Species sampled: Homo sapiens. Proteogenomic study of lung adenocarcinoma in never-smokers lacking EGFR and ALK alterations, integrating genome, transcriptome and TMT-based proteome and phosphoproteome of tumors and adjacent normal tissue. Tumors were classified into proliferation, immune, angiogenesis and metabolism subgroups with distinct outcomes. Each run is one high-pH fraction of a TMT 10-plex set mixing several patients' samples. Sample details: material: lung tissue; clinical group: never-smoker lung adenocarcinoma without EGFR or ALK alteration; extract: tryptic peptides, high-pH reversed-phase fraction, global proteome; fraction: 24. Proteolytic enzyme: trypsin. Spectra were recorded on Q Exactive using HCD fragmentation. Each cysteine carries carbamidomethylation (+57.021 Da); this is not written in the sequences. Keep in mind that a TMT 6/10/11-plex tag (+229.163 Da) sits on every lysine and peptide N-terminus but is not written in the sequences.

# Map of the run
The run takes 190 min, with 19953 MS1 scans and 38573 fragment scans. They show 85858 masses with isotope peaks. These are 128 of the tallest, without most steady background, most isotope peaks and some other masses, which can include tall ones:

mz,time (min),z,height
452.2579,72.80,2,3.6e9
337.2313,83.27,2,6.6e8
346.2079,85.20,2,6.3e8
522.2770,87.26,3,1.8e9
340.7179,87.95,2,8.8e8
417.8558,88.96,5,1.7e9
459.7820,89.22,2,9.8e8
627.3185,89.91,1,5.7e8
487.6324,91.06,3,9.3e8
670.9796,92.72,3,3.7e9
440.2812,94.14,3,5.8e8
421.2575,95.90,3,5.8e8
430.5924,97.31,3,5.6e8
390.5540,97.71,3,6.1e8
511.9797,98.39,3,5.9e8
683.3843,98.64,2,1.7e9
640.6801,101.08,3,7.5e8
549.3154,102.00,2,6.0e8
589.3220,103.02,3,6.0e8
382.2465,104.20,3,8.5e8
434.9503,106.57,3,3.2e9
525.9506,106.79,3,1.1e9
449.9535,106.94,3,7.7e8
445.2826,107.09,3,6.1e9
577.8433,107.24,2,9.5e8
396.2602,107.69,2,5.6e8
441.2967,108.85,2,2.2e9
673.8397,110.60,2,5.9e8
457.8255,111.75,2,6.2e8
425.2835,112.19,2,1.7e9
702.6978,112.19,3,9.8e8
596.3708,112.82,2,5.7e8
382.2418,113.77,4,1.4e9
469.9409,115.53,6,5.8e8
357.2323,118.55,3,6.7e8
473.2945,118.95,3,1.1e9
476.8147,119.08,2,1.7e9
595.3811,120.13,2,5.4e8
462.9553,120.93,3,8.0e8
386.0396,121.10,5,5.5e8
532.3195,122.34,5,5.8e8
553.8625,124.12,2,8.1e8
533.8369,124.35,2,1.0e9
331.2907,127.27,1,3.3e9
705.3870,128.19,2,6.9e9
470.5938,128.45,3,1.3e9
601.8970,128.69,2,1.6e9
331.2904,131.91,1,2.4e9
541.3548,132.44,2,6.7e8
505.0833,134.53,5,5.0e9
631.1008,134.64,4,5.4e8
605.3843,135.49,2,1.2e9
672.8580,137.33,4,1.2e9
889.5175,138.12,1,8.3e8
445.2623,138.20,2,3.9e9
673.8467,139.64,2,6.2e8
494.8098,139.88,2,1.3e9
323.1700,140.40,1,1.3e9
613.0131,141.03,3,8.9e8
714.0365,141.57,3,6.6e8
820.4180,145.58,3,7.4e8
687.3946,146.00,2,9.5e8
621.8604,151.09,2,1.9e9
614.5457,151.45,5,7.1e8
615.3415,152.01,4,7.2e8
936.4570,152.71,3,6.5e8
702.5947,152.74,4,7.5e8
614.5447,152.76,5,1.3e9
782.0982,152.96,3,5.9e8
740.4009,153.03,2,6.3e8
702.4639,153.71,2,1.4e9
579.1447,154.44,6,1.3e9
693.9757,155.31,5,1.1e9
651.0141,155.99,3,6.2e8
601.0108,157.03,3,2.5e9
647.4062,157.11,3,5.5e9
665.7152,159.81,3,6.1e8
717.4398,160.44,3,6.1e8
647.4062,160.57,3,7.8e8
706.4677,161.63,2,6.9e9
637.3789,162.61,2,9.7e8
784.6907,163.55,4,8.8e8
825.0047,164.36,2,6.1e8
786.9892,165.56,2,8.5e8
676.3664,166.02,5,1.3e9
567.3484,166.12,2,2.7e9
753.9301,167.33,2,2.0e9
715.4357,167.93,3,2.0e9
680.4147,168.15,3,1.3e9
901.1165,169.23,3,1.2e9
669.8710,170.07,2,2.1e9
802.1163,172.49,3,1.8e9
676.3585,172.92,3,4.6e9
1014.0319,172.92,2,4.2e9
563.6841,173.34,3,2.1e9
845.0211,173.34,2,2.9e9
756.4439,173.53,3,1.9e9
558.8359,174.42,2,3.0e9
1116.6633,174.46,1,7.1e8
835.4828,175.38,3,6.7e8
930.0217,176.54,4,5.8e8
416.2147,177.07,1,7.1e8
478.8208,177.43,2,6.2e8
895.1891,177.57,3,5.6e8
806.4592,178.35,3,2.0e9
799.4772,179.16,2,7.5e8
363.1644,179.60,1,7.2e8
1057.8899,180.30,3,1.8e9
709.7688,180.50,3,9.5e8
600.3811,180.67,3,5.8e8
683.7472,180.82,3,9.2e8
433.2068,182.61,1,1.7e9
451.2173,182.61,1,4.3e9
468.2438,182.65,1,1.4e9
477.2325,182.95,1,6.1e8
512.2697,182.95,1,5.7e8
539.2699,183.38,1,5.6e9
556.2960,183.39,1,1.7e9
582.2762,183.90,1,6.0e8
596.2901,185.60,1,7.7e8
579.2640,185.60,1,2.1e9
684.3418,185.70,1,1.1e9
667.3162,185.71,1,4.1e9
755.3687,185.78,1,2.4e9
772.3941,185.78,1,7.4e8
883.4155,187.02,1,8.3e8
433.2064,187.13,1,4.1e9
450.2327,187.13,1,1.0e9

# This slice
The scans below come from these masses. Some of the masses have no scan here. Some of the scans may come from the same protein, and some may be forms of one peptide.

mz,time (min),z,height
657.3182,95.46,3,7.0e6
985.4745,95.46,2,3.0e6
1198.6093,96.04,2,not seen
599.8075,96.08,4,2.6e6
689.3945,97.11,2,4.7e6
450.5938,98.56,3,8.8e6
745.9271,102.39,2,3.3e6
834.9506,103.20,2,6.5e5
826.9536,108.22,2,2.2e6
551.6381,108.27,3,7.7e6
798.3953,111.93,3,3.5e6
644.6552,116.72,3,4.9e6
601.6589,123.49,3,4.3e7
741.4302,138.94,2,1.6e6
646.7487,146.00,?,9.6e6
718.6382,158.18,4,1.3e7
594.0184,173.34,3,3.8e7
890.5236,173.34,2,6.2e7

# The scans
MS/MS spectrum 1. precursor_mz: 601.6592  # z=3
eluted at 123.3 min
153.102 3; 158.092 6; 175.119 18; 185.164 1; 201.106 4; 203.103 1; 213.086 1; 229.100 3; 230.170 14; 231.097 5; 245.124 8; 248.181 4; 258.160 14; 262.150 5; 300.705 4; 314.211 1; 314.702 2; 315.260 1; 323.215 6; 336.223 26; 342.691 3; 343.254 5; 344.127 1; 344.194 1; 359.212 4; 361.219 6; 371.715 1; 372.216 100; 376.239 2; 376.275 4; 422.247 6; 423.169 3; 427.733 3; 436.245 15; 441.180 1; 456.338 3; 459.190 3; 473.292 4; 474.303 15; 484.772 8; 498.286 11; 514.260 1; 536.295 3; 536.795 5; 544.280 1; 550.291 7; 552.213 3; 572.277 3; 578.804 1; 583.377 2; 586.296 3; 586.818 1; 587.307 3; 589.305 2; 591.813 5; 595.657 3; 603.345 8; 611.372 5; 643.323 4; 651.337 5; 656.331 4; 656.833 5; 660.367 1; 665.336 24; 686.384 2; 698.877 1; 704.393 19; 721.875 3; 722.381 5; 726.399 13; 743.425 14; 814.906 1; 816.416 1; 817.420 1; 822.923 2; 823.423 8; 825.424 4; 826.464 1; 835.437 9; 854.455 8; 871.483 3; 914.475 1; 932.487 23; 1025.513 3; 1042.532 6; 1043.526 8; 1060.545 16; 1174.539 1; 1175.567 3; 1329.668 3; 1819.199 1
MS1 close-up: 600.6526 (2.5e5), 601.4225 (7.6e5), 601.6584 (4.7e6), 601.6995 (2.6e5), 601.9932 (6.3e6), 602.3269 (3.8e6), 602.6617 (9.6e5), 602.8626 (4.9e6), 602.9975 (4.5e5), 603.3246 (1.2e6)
Interpretation: ERLDQPMTEIVSR 0.99
Annotation: 175.119 (y1) | 262.150 (y2) | 361.219 (y3) | 474.303 (y4) | 603.345 (y5) | 704.393 (y6) | 835.437 (y7) | 932.487 (y8) | 1060.545 (y9) | 1175.567 (y10) | 359.212 (b1) | 258.160 (b2²⁺) | 314.702 (b3²⁺) | 743.425 (b4) | 372.216 (b4²⁺) | 871.483 (b5) | 436.245 (b5²⁺) | 484.772 (b6²⁺) | 550.291 (b7²⁺) | 1329.668 (b9) | 665.336 (b9²⁺) | 721.875 (b10²⁺) | 158.092 (y1-NH3) | 245.124 (y2-NH3) | 344.194 (y3-NH3) | 686.384 (y6-H2O) | 817.420 (y7-H2O) | 914.475 (y8-H2O) | 1042.532 (y9-H2O) | 1043.526 (y9-NH3) | 498.286 (b2-NH3) | 611.372 (b3-NH3) | 726.399 (b4-NH3) | 854.455 (b5-NH3) | 427.733 (b5-NH3²⁺) | 591.813 (b8-H2O²⁺) | 656.331 (b9-H2O²⁺) | 595.657 (prec-H2O³⁺) | 201.106 (internal-PM-CO) | 203.103 (internal-TE-CO) | 213.086 (internal-TE-H2O) | 229.100 (internal-PM) | 231.097 (internal-TE) | 459.190 (internal-PMTE) | 572.277 (internal-PMTEI) | 230.170 (whole tag) | 656.833 (b9-H2O²⁺ iso1) | 722.381 (b10²⁺ iso1)

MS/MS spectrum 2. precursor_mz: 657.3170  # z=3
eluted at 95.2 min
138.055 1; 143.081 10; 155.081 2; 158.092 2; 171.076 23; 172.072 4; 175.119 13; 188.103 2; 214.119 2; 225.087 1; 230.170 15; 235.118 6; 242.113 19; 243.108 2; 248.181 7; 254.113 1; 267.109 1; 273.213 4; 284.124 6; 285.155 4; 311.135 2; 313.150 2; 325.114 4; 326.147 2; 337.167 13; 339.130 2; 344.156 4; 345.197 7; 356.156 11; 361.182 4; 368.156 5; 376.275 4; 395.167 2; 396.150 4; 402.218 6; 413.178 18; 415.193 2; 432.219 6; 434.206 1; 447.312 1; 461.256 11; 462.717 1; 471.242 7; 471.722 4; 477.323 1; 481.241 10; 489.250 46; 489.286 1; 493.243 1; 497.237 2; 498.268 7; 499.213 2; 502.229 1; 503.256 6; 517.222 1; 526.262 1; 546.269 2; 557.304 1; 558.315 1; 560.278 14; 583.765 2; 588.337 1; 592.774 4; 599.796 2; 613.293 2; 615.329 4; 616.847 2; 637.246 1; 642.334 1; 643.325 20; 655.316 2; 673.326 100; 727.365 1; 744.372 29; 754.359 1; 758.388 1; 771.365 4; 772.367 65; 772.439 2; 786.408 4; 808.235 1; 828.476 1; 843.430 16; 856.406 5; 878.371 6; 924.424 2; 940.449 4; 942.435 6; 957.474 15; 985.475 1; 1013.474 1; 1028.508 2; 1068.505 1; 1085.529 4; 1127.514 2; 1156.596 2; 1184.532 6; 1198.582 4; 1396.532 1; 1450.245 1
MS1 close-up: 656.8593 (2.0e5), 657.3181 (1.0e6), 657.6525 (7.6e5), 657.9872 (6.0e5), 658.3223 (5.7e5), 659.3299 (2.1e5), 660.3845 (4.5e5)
Interpretation: DGSPGEP(ox)GANGLP(ox)GAAGER 0.90
Annotation: 175.119 (y1) | 361.182 (y3) | 432.219 (y4) | 503.256 (y5) | 560.278 (y6) | 673.326 (y7) | 337.167 (y7²⁺) | 786.408 (y8) | 843.430 (y9) | 957.474 (y10) | 1028.508 (y11) | 1085.529 (y12) | 1198.582 (y13) | 599.796 (y13²⁺) | 345.197 (b1) | 402.218 (b2) | 489.250 (b3) | 643.325 (b5) | 772.367 (b6) | 942.435 (b8) | 1013.474 (b9) | 1127.514 (b10) | 1184.532 (b11) | 158.092 (y1-NH3) | 344.156 (y3-NH3) | 415.193 (y4-NH3) | 655.316 (y7-H2O) | 940.449 (y10-NH3) | 1068.505 (y12-NH3) | 471.242 (b3-H2O) | 754.359 (b6-H2O) | 924.424 (b8-H2O) | 461.256 (a3) | 615.329 (a5) | 744.372 (a6) | 985.475 (prec²⁺) | 143.081 (internal-AA) | 155.081 (internal-PG) | 171.076 (internal-P(ox)G) | 172.072 (internal-NG) | 242.113 (internal-GSP) | 243.108 (internal-GAN) | 284.124 (internal-PGE) | 285.155 (internal-NGL) | 313.150 (internal-P(ox)GAA) | 356.156 (internal-P(ox)GAN) | 413.178 (internal-P(ox)GANG) | 499.213 (internal-P(ox)GAAGE) | 526.262 (internal-P(ox)GANGL) | 230.170 (whole tag)

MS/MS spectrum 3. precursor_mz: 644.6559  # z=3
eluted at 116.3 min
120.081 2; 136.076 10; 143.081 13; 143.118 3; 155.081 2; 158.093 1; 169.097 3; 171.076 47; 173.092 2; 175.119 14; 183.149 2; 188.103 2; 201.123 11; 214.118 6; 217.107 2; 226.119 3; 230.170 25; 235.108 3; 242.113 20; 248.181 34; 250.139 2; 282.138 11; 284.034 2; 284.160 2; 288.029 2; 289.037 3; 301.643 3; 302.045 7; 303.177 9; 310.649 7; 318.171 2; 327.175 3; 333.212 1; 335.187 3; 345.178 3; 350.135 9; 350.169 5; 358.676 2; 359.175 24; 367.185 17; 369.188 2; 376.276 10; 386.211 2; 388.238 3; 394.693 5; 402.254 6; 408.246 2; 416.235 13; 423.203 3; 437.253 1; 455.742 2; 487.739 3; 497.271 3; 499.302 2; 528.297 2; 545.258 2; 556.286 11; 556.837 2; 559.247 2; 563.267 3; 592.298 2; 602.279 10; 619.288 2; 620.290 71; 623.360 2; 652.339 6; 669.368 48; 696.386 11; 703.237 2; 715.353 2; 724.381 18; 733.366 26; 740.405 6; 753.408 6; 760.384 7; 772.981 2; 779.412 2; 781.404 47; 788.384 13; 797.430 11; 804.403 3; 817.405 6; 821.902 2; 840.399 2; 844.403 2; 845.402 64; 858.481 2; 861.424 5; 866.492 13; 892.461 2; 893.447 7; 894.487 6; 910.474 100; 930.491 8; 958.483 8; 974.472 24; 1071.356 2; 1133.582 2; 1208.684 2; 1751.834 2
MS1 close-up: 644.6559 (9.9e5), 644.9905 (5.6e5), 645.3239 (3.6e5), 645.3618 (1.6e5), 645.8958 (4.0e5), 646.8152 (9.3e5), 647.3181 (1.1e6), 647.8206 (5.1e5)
Interpretation: GEM(ox)GPAGIP(ox)GAP(ox)GLM(ox)GAR 0.75
Annotation: 175.119 (y1) | 303.177 (y3) | 733.366 (y7) | 367.185 (y7²⁺) | 804.403 (y8) | 861.424 (y9) | 974.472 (y10) | 487.739 (y10²⁺) | 416.235 (b2) | 563.267 (b3) | 620.290 (b4) | 788.384 (b6) | 845.402 (b7) | 958.483 (b8) | 158.093 (y1-NH3) | 499.302 (y5-CH4SO) | 669.368 (y7-CH4SO) | 335.187 (y7-CH4SO²⁺) | 358.676 (y7-NH3²⁺) | 740.405 (y8-CH4SO) | 797.430 (y9-CH4SO) | 844.403 (y9-NH3) | 910.474 (y10-CH4SO) | 455.742 (y10-CH4SO²⁺) | 545.258 (b3-H2O) | 602.279 (b4-H2O) | 724.381 (b6-CH4SO) | 781.404 (b7-CH4SO) | 894.487 (b8-CH4SO) | 388.238 (a2) | 592.298 (a4) | 760.384 (a6) | 817.405 (a7) | 930.491 (a8) | 226.119 (internal-GPA) | 242.113 (internal-P(ox)GA) | 284.160 (internal-GIP(ox)) | 230.170 (whole tag)

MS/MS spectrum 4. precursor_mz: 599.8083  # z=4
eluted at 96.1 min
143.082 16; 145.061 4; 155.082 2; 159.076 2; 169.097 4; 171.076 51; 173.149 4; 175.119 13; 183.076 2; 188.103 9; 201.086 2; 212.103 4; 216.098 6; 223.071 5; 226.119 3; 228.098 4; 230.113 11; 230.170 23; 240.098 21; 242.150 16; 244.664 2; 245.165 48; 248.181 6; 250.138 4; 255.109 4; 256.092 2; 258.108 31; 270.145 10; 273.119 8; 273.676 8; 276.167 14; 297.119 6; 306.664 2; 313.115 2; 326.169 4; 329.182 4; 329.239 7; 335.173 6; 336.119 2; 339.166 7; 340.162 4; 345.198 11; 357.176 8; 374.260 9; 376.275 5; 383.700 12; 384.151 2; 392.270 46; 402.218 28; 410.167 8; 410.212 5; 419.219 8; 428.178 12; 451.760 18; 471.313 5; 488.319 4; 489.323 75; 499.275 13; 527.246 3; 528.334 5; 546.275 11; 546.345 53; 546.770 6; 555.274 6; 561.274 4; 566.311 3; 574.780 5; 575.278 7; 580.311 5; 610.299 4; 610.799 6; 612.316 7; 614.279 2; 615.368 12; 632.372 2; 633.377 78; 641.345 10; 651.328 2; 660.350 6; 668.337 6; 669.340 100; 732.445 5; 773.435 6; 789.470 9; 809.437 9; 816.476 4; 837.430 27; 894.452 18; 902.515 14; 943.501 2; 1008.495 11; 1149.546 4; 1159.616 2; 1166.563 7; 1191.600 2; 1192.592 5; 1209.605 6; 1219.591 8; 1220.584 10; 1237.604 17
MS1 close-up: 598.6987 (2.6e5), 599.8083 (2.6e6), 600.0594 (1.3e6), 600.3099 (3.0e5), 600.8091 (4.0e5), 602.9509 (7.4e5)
Interpretation: DGPP(ox)GPAGNTGAP(ox)GSP(ox)GVSGP(ox)K 0.75
Annotation: 376.275 (y1) | 489.323 (y2) | 245.165 (y2²⁺) | 546.345 (y3) | 273.676 (y3²⁺) | 633.377 (y4) | 732.445 (y5) | 789.470 (y6) | 902.515 (y7) | 451.760 (y7²⁺) | 1159.616 (y10) | 580.311 (y10²⁺) | 345.198 (b1) | 402.218 (b2) | 499.275 (b3) | 612.316 (b4) | 669.340 (b5) | 837.430 (b7) | 894.452 (b8) | 1008.495 (b9) | 1166.563 (b11) | 1237.604 (b12) | 471.313 (y2-H2O) | 528.334 (y3-H2O) | 615.368 (y4-H2O) | 651.328 (b5-H2O) | 1149.546 (b11-NH3) | 1219.591 (b12-H2O) | 1220.584 (b12-NH3) | 641.345 (a5) | 809.437 (a7) | 1209.605 (a12) | 143.082 (internal-P(ox)G-CO) | 145.061 (internal-GS) | 155.082 (internal-GP) | 159.076 (internal-TG) | 169.097 (internal-PA) | 171.076 (internal-P(ox)G) | 183.076 (internal-SP(ox)-H2O) | 188.103 (internal-NT-CO) | 201.086 (internal-SP(ox)) | 212.103 (internal-TGA-H2O) | 216.098 (internal-NT) | 226.119 (internal-GPA) | 230.113 (internal-TGA) | 240.098 (internal-P(ox)GS-H2O) | 255.109 (internal-GNT-H2O) | 258.108 (internal-P(ox)GS) | 270.145 (internal-P(ox)GV) | 273.119 (internal-GNT) | 339.166 (internal-P(ox)GPA) | 340.162 (internal-PAGN) | 357.176 (internal-SP(ox)GV) | 428.178 (internal-P(ox)GSP(ox)G) | 527.246 (internal-P(ox)GSP(ox)GV) | 230.170 (whole tag)

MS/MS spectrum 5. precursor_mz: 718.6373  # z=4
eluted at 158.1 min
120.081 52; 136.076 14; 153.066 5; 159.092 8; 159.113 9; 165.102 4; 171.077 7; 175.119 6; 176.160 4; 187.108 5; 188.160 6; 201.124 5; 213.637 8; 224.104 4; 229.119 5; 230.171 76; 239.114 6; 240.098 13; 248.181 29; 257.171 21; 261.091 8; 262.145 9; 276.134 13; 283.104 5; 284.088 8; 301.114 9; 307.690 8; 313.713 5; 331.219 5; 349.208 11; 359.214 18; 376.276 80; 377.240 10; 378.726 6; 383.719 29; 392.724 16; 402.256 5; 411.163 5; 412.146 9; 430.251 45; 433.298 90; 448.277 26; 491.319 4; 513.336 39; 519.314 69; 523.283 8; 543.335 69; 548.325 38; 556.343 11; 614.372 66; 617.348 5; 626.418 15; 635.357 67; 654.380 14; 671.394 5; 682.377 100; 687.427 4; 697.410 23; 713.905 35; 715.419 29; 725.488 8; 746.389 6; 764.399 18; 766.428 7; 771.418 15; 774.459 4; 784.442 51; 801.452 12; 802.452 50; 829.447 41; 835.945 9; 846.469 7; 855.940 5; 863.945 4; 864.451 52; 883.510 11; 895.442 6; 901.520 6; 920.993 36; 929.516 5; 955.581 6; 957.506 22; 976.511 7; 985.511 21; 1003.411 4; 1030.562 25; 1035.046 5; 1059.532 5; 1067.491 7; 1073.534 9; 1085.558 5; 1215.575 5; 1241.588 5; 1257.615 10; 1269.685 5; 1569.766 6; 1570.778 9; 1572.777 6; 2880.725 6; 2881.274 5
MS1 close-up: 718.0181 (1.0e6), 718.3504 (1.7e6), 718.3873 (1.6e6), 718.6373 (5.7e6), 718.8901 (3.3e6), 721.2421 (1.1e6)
Interpretation: EAIATSVELGEDWERTEVLHK at M+1 0.99
Annotation: 376.276 (y1) | 513.336 (y2) | 257.171 (y2²⁺) | 626.418 (y3) | 313.713 (y3²⁺) | 725.488 (y4) | 955.581 (y6) | 556.343 (y7²⁺) | 713.905 (y9²⁺) | 771.418 (y10²⁺) | 835.945 (y11²⁺) | 864.451 (y12²⁺) | 920.993 (y13²⁺) | 985.511 (y14²⁺) | 1035.046 (y15²⁺) | 359.214 (b1) | 430.251 (b2) | 543.335 (b3) | 614.372 (b4) | 715.419 (b5) | 802.452 (b6) | 901.520 (b7) | 1030.562 (b8) | 1073.534 (b17²⁺) | 855.940 (y12-NH3²⁺) | 976.511 (y14-H2O²⁺) | 697.410 (b5-H2O) | 784.442 (b6-H2O) | 883.510 (b7-H2O) | 331.219 (a1) | 402.256 (a2) | 687.427 (a5) | 774.459 (a6) | 159.113 (internal-SV-CO) | 187.108 (internal-SV) | 201.124 (internal-VE-CO) | 229.119 (internal-VE) | 159.092 (Imm-W) | 230.171 (whole tag)

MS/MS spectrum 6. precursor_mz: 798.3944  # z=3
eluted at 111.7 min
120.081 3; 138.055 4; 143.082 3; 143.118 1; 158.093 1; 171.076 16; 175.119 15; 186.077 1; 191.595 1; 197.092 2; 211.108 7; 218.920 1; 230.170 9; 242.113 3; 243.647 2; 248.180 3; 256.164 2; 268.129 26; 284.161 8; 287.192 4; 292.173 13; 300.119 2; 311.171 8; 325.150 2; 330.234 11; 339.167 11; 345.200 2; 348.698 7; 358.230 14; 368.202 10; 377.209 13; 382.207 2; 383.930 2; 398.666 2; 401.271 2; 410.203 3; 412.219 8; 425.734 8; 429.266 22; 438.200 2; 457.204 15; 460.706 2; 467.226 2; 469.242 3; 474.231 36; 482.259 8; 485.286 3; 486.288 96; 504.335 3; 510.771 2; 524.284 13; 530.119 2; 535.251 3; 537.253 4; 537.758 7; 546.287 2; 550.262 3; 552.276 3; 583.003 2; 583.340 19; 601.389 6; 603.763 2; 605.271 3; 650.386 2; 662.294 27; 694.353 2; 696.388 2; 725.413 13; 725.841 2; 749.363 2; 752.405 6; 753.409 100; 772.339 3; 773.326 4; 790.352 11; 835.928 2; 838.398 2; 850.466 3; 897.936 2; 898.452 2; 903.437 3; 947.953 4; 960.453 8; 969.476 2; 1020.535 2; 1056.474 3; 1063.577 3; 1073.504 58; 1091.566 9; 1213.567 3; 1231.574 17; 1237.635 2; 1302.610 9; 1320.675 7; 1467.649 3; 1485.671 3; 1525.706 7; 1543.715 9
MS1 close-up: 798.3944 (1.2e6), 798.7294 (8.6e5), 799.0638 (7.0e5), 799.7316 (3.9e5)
Interpretation: GAAGPP(ox)GPP(ox)GAAGTP(ox)GLQGMP(ox)GER 0.75
Annotation: 175.119 (y1) | 474.231 (y4) | 605.271 (y5) | 662.294 (y6) | 790.352 (y7) | 903.437 (y8) | 960.453 (y9) | 1073.504 (y10) | 537.253 (y10²⁺) | 1231.574 (y12) | 1302.610 (y13) | 1543.715 (y16) | 287.192 (b1) | 358.230 (b2) | 429.266 (b3) | 486.288 (b4) | 583.340 (b5) | 696.388 (b6) | 753.409 (b7) | 850.466 (b8) | 1020.535 (b10) | 1091.566 (b11) | 1320.675 (b14) | 158.093 (y1-NH3) | 457.204 (y4-NH3) | 772.339 (y7-H2O) | 773.326 (y7-NH3) | 1056.474 (y10-NH3) | 1213.567 (y12-H2O) | 1525.706 (y16-H2O) | 330.234 (a2) | 401.271 (a3) | 725.413 (a7) | 1063.577 (a11) | 143.082 (internal-AA) | 171.076 (internal-P(ox)G) | 211.108 (internal-PP(ox)) | 242.113 (internal-P(ox)GA) | 268.129 (internal-GPP(ox)) | 284.161 (internal-P(ox)GL) | 300.119 (internal-P(ox)GE) | 325.150 (internal-GPP(ox)G) | 339.167 (internal-AGPP(ox)) | 410.203 (internal-PP(ox)GAA) | 412.219 (internal-P(ox)GLQ) | 438.200 (internal-P(ox)GPP(ox)G) | 467.226 (internal-PP(ox)GAAG) | 469.242 (internal-P(ox)GLQG) | 535.251 (internal-PP(ox)GPP(ox)G) | 230.170 (whole tag)

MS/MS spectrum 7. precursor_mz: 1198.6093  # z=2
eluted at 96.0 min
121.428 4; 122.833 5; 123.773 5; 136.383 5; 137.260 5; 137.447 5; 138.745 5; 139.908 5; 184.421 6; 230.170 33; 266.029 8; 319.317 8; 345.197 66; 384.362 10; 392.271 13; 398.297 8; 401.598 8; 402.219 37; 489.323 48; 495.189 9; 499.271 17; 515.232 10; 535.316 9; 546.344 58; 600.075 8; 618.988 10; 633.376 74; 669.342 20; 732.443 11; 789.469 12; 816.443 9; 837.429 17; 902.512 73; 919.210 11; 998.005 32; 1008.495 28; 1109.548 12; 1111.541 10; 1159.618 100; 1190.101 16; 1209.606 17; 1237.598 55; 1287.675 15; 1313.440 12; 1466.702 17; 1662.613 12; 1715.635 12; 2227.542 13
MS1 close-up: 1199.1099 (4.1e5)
Interpretation: DGPP(ox)GPAGNTGAP(ox)GSP(ox)GVSGP(ox)K 0.75
Annotation: 489.323 (y2) | 546.344 (y3) | 633.376 (y4) | 732.443 (y5) | 789.469 (y6) | 902.512 (y7) | 1159.618 (y10) | 1287.675 (y12) | 998.005 (y20²⁺) | 345.197 (b1) | 402.219 (b2) | 499.271 (b3) | 669.342 (b5) | 837.429 (b7) | 1008.495 (b9) | 1109.548 (b10) | 1237.598 (b12) | 1209.606 (a12) | 1190.101 (prec-NH3²⁺) | 230.170 (whole tag)

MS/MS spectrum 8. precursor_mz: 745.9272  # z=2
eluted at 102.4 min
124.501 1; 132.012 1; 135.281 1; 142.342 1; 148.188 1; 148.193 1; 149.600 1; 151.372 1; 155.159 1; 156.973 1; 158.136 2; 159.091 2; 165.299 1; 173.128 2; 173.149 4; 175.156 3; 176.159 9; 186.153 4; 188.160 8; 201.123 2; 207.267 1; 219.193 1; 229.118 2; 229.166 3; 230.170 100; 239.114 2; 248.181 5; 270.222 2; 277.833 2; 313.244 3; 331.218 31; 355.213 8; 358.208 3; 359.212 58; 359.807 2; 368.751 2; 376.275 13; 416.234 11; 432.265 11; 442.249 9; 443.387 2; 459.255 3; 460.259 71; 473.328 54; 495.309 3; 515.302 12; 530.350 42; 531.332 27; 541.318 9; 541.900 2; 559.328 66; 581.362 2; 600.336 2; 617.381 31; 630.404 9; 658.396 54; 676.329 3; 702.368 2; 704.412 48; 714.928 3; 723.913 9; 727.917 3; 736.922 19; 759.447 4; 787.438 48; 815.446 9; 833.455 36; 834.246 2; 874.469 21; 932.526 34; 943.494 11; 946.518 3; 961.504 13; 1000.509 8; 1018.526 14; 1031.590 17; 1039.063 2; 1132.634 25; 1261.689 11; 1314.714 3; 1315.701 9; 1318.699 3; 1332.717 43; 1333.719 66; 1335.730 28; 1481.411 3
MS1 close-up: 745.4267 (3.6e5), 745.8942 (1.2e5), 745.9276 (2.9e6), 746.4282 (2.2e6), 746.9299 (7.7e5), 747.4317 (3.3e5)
Interpretation: ETVVESSGPK 0.99
Annotation: 376.275 (y1) | 473.328 (y2) | 530.350 (y3) | 617.381 (y4) | 704.412 (y5) | 833.455 (y6) | 932.526 (y7) | 1031.590 (y8) | 1132.634 (y9) | 359.212 (b1) | 460.259 (b2) | 559.328 (b3) | 658.396 (b4) | 787.438 (b5) | 874.469 (b6) | 961.504 (b7) | 1018.526 (b8) | 815.446 (y6-H2O) | 442.249 (b2-H2O) | 541.318 (b3-H2O) | 943.494 (b7-H2O) | 1000.509 (b8-H2O) | 331.218 (a1) | 432.265 (a2) | 531.332 (a3) | 630.404 (a4) | 759.447 (a5) | 736.922 (prec-H2O²⁺) | 173.128 (internal-TV-CO) | 201.123 (internal-TV) | 229.118 (internal-VE) | 230.170 (whole tag)

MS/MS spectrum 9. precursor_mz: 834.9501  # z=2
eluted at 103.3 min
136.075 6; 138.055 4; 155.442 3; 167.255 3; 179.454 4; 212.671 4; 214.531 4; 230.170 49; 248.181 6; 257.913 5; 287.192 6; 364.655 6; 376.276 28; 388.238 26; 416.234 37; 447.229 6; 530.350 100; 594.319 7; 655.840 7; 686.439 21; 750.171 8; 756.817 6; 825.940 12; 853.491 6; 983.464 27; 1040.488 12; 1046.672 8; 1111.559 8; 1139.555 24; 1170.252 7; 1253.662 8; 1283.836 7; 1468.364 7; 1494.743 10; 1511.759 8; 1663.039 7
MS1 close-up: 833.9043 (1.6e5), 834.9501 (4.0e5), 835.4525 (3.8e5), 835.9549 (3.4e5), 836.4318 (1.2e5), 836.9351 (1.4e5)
Interpretation: GEP(ox)GGPGADGVPGK 0.20 / GEPGGP(ox)GADGVPGK 0.20
Annotation, assuming the first: 376.276 (y1) | 530.350 (y3) | 686.439 (y5) | 1253.662 (y12) | 287.192 (b1) | 416.234 (b2) | 983.464 (b9) | 1040.488 (b10) | 1139.555 (b11) | 388.238 (a2) | 1111.559 (a11) | 825.940 (prec-H2O²⁺) | 230.170 (whole tag)

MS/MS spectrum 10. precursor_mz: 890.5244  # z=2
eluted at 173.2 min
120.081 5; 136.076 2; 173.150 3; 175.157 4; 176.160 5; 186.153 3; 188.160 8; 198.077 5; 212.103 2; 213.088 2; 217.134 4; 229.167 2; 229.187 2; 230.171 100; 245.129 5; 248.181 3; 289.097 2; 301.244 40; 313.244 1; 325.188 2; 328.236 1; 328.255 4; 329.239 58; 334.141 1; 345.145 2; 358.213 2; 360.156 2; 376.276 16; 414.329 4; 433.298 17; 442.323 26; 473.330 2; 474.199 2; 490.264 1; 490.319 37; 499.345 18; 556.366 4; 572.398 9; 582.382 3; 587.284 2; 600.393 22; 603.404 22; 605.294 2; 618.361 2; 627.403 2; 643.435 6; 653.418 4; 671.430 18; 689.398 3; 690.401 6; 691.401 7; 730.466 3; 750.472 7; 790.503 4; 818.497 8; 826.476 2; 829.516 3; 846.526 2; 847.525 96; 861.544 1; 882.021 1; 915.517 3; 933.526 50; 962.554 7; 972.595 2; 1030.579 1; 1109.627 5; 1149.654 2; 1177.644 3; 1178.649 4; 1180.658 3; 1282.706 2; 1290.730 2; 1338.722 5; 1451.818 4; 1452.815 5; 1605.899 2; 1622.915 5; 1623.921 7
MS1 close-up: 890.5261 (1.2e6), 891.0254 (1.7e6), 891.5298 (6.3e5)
Interpretation: VLGTAFDPFLGGK 0.99
Annotation: 376.276 (y1) | 433.298 (y2) | 490.319 (y3) | 603.404 (y4) | 750.472 (y5) | 847.525 (y6) | 962.554 (y7) | 1109.627 (y8) | 1180.658 (y9) | 1338.722 (y11) | 1451.818 (y12) | 329.239 (b1) | 442.323 (b2) | 499.345 (b3) | 600.393 (b4) | 671.430 (b5) | 818.497 (b6) | 933.526 (b7) | 1030.579 (b8) | 1177.644 (b9) | 1290.730 (b10) | 582.382 (b4-H2O) | 653.418 (b5-H2O) | 915.517 (b7-H2O) | 301.244 (a1) | 414.329 (a2) | 572.398 (a4) | 643.435 (a5) | 790.503 (a6) | 1149.654 (a9) | 213.088 (internal-DP) | 217.134 (internal-PF-CO) | 245.129 (internal-PF) | 334.141 (internal-AFD) | 358.213 (internal-PFL) | 360.156 (internal-FDP) | 120.081 (Imm-F) | 230.171 (whole tag) | 1178.649 (b9 iso1) | 1452.815 (y12 iso1)

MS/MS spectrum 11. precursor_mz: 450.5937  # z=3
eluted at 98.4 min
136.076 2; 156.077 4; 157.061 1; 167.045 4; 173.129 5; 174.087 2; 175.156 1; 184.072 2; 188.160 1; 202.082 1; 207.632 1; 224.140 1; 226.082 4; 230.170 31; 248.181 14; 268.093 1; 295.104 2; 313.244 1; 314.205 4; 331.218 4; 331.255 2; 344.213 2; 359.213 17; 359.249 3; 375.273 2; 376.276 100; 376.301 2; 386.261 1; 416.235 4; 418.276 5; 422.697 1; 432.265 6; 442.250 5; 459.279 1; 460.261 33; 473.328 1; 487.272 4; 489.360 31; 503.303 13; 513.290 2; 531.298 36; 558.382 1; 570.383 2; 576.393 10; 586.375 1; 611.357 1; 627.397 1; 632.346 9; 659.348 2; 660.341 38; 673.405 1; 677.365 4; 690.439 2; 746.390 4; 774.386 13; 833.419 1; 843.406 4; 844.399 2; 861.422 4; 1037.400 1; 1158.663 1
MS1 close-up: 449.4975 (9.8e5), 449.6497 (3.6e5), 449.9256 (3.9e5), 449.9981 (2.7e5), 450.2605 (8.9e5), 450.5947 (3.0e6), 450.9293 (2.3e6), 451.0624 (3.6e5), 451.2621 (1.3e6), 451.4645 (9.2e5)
Interpretation: ETAENSLK 0.99
Annotation: 376.276 (y1) | 489.360 (y2) | 576.393 (y3) | 690.439 (y4) | 359.213 (b1) | 460.261 (b2) | 531.298 (b3) | 660.341 (b4) | 774.386 (b5) | 861.422 (b6) | 359.249 (y1-NH3) | 558.382 (y3-H2O) | 673.405 (y4-NH3) | 442.250 (b2-H2O) | 513.290 (b3-H2O) | 843.406 (b6-H2O) | 331.218 (a1) | 432.265 (a2) | 503.303 (a3) | 632.346 (a4) | 746.390 (a5) | 833.419 (a6) | 174.087 (internal-NS-CO) | 184.072 (internal-NS-H2O) | 202.082 (internal-NS) | 230.170 (whole tag)

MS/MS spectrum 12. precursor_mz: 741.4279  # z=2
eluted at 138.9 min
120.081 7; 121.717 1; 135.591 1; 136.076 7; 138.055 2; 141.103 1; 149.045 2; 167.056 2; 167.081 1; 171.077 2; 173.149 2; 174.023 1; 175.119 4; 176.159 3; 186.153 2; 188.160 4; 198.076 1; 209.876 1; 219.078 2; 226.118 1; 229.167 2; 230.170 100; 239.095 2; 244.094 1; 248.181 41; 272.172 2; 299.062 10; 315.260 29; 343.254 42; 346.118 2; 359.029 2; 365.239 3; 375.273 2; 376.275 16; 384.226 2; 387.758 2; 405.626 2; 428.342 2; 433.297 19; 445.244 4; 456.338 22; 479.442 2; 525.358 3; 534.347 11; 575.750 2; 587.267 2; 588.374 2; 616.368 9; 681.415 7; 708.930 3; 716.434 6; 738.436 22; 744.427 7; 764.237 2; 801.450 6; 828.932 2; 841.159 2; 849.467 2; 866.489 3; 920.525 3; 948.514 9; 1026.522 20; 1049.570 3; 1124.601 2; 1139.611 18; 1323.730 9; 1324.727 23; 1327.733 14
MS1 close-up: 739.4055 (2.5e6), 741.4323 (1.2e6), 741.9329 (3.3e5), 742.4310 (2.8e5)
Interpretation: IICQGFTGK 0.99
Annotation: 376.275 (y1) | 433.297 (y2) | 534.347 (y3) | 681.415 (y4) | 738.436 (y5) | 866.489 (y6) | 1026.522 (y7) | 1139.611 (y8) | 343.254 (b1) | 456.338 (b2) | 616.368 (b3) | 744.427 (b4) | 801.450 (b5) | 948.514 (b6) | 1049.570 (b7) | 849.467 (y6-NH3) | 315.260 (a1) | 428.342 (a2) | 588.374 (a3) | 716.434 (a4) | 920.525 (a6) | 346.118 (internal-CQG) | 120.081 (Imm-F) | 230.170 (whole tag)

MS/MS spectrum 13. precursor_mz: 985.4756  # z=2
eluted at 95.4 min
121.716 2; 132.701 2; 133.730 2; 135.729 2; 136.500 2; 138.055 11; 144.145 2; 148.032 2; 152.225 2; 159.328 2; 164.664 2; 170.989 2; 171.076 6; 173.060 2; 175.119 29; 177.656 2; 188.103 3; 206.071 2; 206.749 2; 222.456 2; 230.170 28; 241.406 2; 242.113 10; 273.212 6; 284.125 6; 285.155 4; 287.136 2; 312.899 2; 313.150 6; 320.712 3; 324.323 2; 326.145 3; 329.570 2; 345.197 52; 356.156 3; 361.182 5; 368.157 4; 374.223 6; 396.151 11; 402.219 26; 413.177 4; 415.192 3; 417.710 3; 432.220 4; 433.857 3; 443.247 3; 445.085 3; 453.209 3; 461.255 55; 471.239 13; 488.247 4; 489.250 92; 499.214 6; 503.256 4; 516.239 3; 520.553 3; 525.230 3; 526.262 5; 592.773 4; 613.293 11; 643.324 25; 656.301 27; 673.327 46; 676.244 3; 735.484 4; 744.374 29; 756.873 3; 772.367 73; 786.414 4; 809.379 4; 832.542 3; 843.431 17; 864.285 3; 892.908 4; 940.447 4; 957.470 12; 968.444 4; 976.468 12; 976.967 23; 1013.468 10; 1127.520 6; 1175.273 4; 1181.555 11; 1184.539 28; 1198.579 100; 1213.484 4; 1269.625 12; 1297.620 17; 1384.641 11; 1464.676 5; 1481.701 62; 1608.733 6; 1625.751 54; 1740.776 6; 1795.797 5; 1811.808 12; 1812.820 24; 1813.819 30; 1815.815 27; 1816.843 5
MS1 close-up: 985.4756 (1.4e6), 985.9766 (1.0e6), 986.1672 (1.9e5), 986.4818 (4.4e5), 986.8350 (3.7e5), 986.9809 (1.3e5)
Same neutral mass as scan 2, at another charge and at about the same time. Recurring here: that scan's y3, y4, y5, y7, y8, y9, y10 and y13.
Interpretation: DGSPGEP(ox)GANGLP(ox)GAAGER 0.70
Annotation: 175.119 (y1) | 361.182 (y3) | 432.220 (y4) | 503.256 (y5) | 673.327 (y7) | 786.414 (y8) | 843.431 (y9) | 957.470 (y10) | 1198.579 (y13) | 1384.641 (y15) | 1481.701 (y16) | 1625.751 (y18) | 345.197 (b1) | 402.219 (b2) | 489.250 (b3) | 643.324 (b5) | 772.367 (b6) | 1013.468 (b9) | 1127.520 (b10) | 1184.539 (b11) | 1297.620 (b12) | 287.136 (y2-NH3) | 415.192 (y4-NH3) | 656.301 (y7-NH3) | 940.447 (y10-NH3) | 1181.555 (y13-NH3) | 1464.676 (y16-NH3) | 1608.733 (y18-NH3) | 471.239 (b3-H2O) | 374.223 (a2) | 461.255 (a3) | 744.374 (a6) | 1269.625 (a12) | 976.468 (prec-H2O²⁺) | 976.967 (prec-NH3²⁺) | 171.076 (internal-P(ox)G) | 242.113 (internal-GSP) | 284.125 (internal-PGE) | 285.155 (internal-NGL) | 313.150 (internal-P(ox)GAA) | 356.156 (internal-P(ox)GAN) | 413.177 (internal-P(ox)GANG) | 499.214 (internal-P(ox)GAAGE) | 525.230 (internal-PGEP(ox)GA) | 526.262 (internal-P(ox)GANGL) | 230.170 (whole tag)

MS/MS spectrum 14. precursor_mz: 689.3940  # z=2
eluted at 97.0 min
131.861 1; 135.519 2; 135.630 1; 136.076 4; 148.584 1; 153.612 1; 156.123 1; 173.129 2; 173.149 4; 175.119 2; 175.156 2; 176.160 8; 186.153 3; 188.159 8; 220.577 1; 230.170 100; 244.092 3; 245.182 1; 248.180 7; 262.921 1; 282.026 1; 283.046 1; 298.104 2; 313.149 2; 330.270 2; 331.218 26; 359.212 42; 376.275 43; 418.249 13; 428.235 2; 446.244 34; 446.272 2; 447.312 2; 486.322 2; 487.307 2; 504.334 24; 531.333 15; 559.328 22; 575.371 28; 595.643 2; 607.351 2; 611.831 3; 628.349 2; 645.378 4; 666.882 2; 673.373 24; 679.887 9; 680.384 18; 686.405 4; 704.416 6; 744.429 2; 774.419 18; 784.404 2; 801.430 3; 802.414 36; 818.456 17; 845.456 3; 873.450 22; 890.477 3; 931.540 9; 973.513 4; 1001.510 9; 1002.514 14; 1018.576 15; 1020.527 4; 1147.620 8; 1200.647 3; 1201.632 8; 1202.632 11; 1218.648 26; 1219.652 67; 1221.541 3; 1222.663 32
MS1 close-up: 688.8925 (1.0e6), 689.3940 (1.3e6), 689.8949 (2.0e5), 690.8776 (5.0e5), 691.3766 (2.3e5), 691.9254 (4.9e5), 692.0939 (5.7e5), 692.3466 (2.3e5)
Interpretation: ESLNEAQK at M+1 0.99
Annotation: 376.275 (y1) | 504.334 (y2) | 575.371 (y3) | 704.416 (y4) | 818.456 (y5) | 931.540 (y6) | 1018.576 (y7) | 359.212 (b1) | 446.244 (b2) | 559.328 (b3) | 673.373 (b4) | 802.414 (b5) | 873.450 (b6) | 1001.510 (b7) | 486.322 (y2-H2O) | 487.307 (y2-NH3) | 686.405 (y4-H2O) | 801.430 (y5-NH3) | 428.235 (b2-H2O) | 784.404 (b5-H2O) | 331.218 (a1) | 418.249 (a2) | 531.333 (a3) | 645.378 (a4) | 774.419 (a5) | 845.456 (a6) | 973.513 (a7) | 679.887 (prec-H2O²⁺) | 680.384 (prec-NH3²⁺) | 244.092 (internal-NE) | 230.170 (whole tag) | 1002.514 (b7 iso1)

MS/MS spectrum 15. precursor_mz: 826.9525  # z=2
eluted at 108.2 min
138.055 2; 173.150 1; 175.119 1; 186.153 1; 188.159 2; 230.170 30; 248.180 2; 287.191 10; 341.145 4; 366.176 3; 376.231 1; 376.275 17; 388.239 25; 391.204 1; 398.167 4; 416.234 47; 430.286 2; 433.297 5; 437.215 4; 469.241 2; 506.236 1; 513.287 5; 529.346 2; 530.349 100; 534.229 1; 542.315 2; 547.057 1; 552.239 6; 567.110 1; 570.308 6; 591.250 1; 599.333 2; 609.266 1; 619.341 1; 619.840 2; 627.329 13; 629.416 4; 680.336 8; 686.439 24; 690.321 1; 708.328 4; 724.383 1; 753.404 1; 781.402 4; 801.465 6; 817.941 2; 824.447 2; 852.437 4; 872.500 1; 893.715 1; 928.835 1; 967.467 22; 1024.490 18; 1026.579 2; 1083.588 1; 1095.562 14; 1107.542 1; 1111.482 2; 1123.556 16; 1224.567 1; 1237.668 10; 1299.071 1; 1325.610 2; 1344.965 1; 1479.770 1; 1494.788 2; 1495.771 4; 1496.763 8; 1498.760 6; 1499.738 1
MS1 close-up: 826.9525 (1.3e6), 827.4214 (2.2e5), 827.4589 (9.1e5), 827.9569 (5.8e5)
Interpretation: GEPGGPGADGVPGK 0.99
Annotation: 376.275 (y1) | 433.297 (y2) | 530.349 (y3) | 629.416 (y4) | 686.439 (y5) | 801.465 (y6) | 872.500 (y7) | 1026.579 (y9) | 1083.588 (y10) | 1237.668 (y12) | 619.341 (y12²⁺) | 287.191 (b1) | 416.234 (b2) | 513.287 (b3) | 570.308 (b4) | 627.329 (b5) | 724.383 (b6) | 781.402 (b7) | 852.437 (b8) | 967.467 (b9) | 1024.490 (b10) | 1123.556 (b11) | 388.239 (a2) | 542.315 (a4) | 599.333 (a5) | 753.404 (a7) | 824.447 (a8) | 1095.562 (a11) | 817.941 (prec-H2O²⁺) | 341.145 (internal-EPGG) | 366.176 (internal-PGGPG) | 398.167 (internal-PGADG) | 437.215 (internal-PGGPGA) | 230.170 (whole tag) | 619.840 (y12²⁺ iso1)

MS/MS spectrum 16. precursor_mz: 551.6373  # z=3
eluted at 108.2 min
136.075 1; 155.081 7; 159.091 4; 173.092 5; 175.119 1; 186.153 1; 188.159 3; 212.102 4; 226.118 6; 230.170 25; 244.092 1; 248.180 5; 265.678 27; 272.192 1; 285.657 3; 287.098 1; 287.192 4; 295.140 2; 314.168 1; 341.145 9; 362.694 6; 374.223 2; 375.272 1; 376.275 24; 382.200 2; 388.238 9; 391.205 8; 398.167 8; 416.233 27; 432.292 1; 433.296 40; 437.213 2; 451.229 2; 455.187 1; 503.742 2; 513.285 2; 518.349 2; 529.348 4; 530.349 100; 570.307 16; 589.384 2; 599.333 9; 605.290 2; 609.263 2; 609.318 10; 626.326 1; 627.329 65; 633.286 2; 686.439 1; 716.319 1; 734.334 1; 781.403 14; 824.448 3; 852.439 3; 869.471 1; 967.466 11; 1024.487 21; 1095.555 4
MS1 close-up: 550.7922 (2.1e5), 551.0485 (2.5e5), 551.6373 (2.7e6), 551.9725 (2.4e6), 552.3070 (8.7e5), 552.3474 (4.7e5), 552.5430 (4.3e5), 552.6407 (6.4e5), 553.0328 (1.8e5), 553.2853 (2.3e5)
The same neutral mass as scan 15, at another charge and at about the same time. Shared peaks include scan 15's b7, b8, b9, b10, y1, y2, y3 and y5.
Interpretation: GEPGGPGADGVPGK 0.99
Annotation: 376.275 (y1) | 433.296 (y2) | 530.349 (y3) | 265.678 (y3²⁺) | 686.439 (y5) | 287.192 (b1) | 416.233 (b2) | 513.285 (b3) | 570.307 (b4) | 627.329 (b5) | 781.403 (b7) | 852.439 (b8) | 967.466 (b9) | 1024.487 (b10) | 609.318 (b5-H2O) | 388.238 (a2) | 599.333 (a5) | 824.448 (a8) | 155.081 (internal-PG) | 212.102 (internal-PGG) | 226.118 (internal-PGA) | 244.092 (internal-GAD) | 341.145 (internal-EPGG) | 398.167 (internal-PGADG) | 437.213 (internal-PGGPGA) | 230.170 (whole tag)

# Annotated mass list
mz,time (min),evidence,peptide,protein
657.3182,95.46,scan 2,DGSPGEP(ox)GANGLP(ox)GAAGER,COL3A1
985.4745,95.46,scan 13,DGSPGEP(ox)GANGLP(ox)GAAGER (uncertain),"COL3A1, if the peptide is right"
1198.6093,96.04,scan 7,DGPP(ox)GPAGNTGAP(ox)GSP(ox)GVSGP(ox)K (uncertain),"COL3A1, if the peptide is right"
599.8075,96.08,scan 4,DGPP(ox)GPAGNTGAP(ox)GSP(ox)GVSGP(ox)K (uncertain),"COL3A1, if the peptide is right"
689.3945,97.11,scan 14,ESLNEAQK at M+1,SPTA1
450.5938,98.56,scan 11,ETAENSLK,HSPH1
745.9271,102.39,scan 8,ETVVESSGPK,SPTA1
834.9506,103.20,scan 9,GEP(ox)GGPGADGVPGK (only a guess),"COL3A1, if the peptide is right"
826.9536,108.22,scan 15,GEPGGPGADGVPGK,COL3A1
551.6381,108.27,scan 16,GEPGGPGADGVPGK,COL3A1
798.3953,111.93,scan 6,GAAGPP(ox)GPP(ox)GAAGTP(ox)GLQGMP(ox)GER (uncertain),"COL3A1, if the peptide is right"
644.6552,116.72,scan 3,GEM(ox)GPAGIP(ox)GAP(ox)GLM(ox)GAR (uncertain),"COL3A1, if the peptide is right"
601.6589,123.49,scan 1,ERLDQPMTEIVSR,UBA1
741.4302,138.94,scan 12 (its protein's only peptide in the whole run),IICQGFTGK,SUCLG1 (rests on one peptide)
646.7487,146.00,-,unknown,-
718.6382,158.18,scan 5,EAIATSVELGEDWERTEVLHK at M+1,SPTA1
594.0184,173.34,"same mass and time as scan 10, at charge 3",VLGTAFDPFLGGK,HSPH1
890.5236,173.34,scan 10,VLGTAFDPFLGGK,HSPH1

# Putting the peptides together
- Scans 2, 15 and 16: 2 peptides of Collagen alpha-1(III) chain (COL3A1, P02461). These scans cover residues 467-485 and 744-757 of its 1466 residues. Scans 3, 4, 6, 7, 9 and 13 may belong here too.
- Scans 5, 8 and 14: 3 peptides of Spectrin alpha chain, erythrocytic 1 (SPTA1, P02549). These scans cover residues 7-16, 178-198 and 1283-1290 of its 2419 residues.
- Scans 10 and 11: 2 peptides of Heat shock protein 105 kDa (HSPH1, Q92598). These scans cover residues 127-134 and 222-234 of its 858 residues.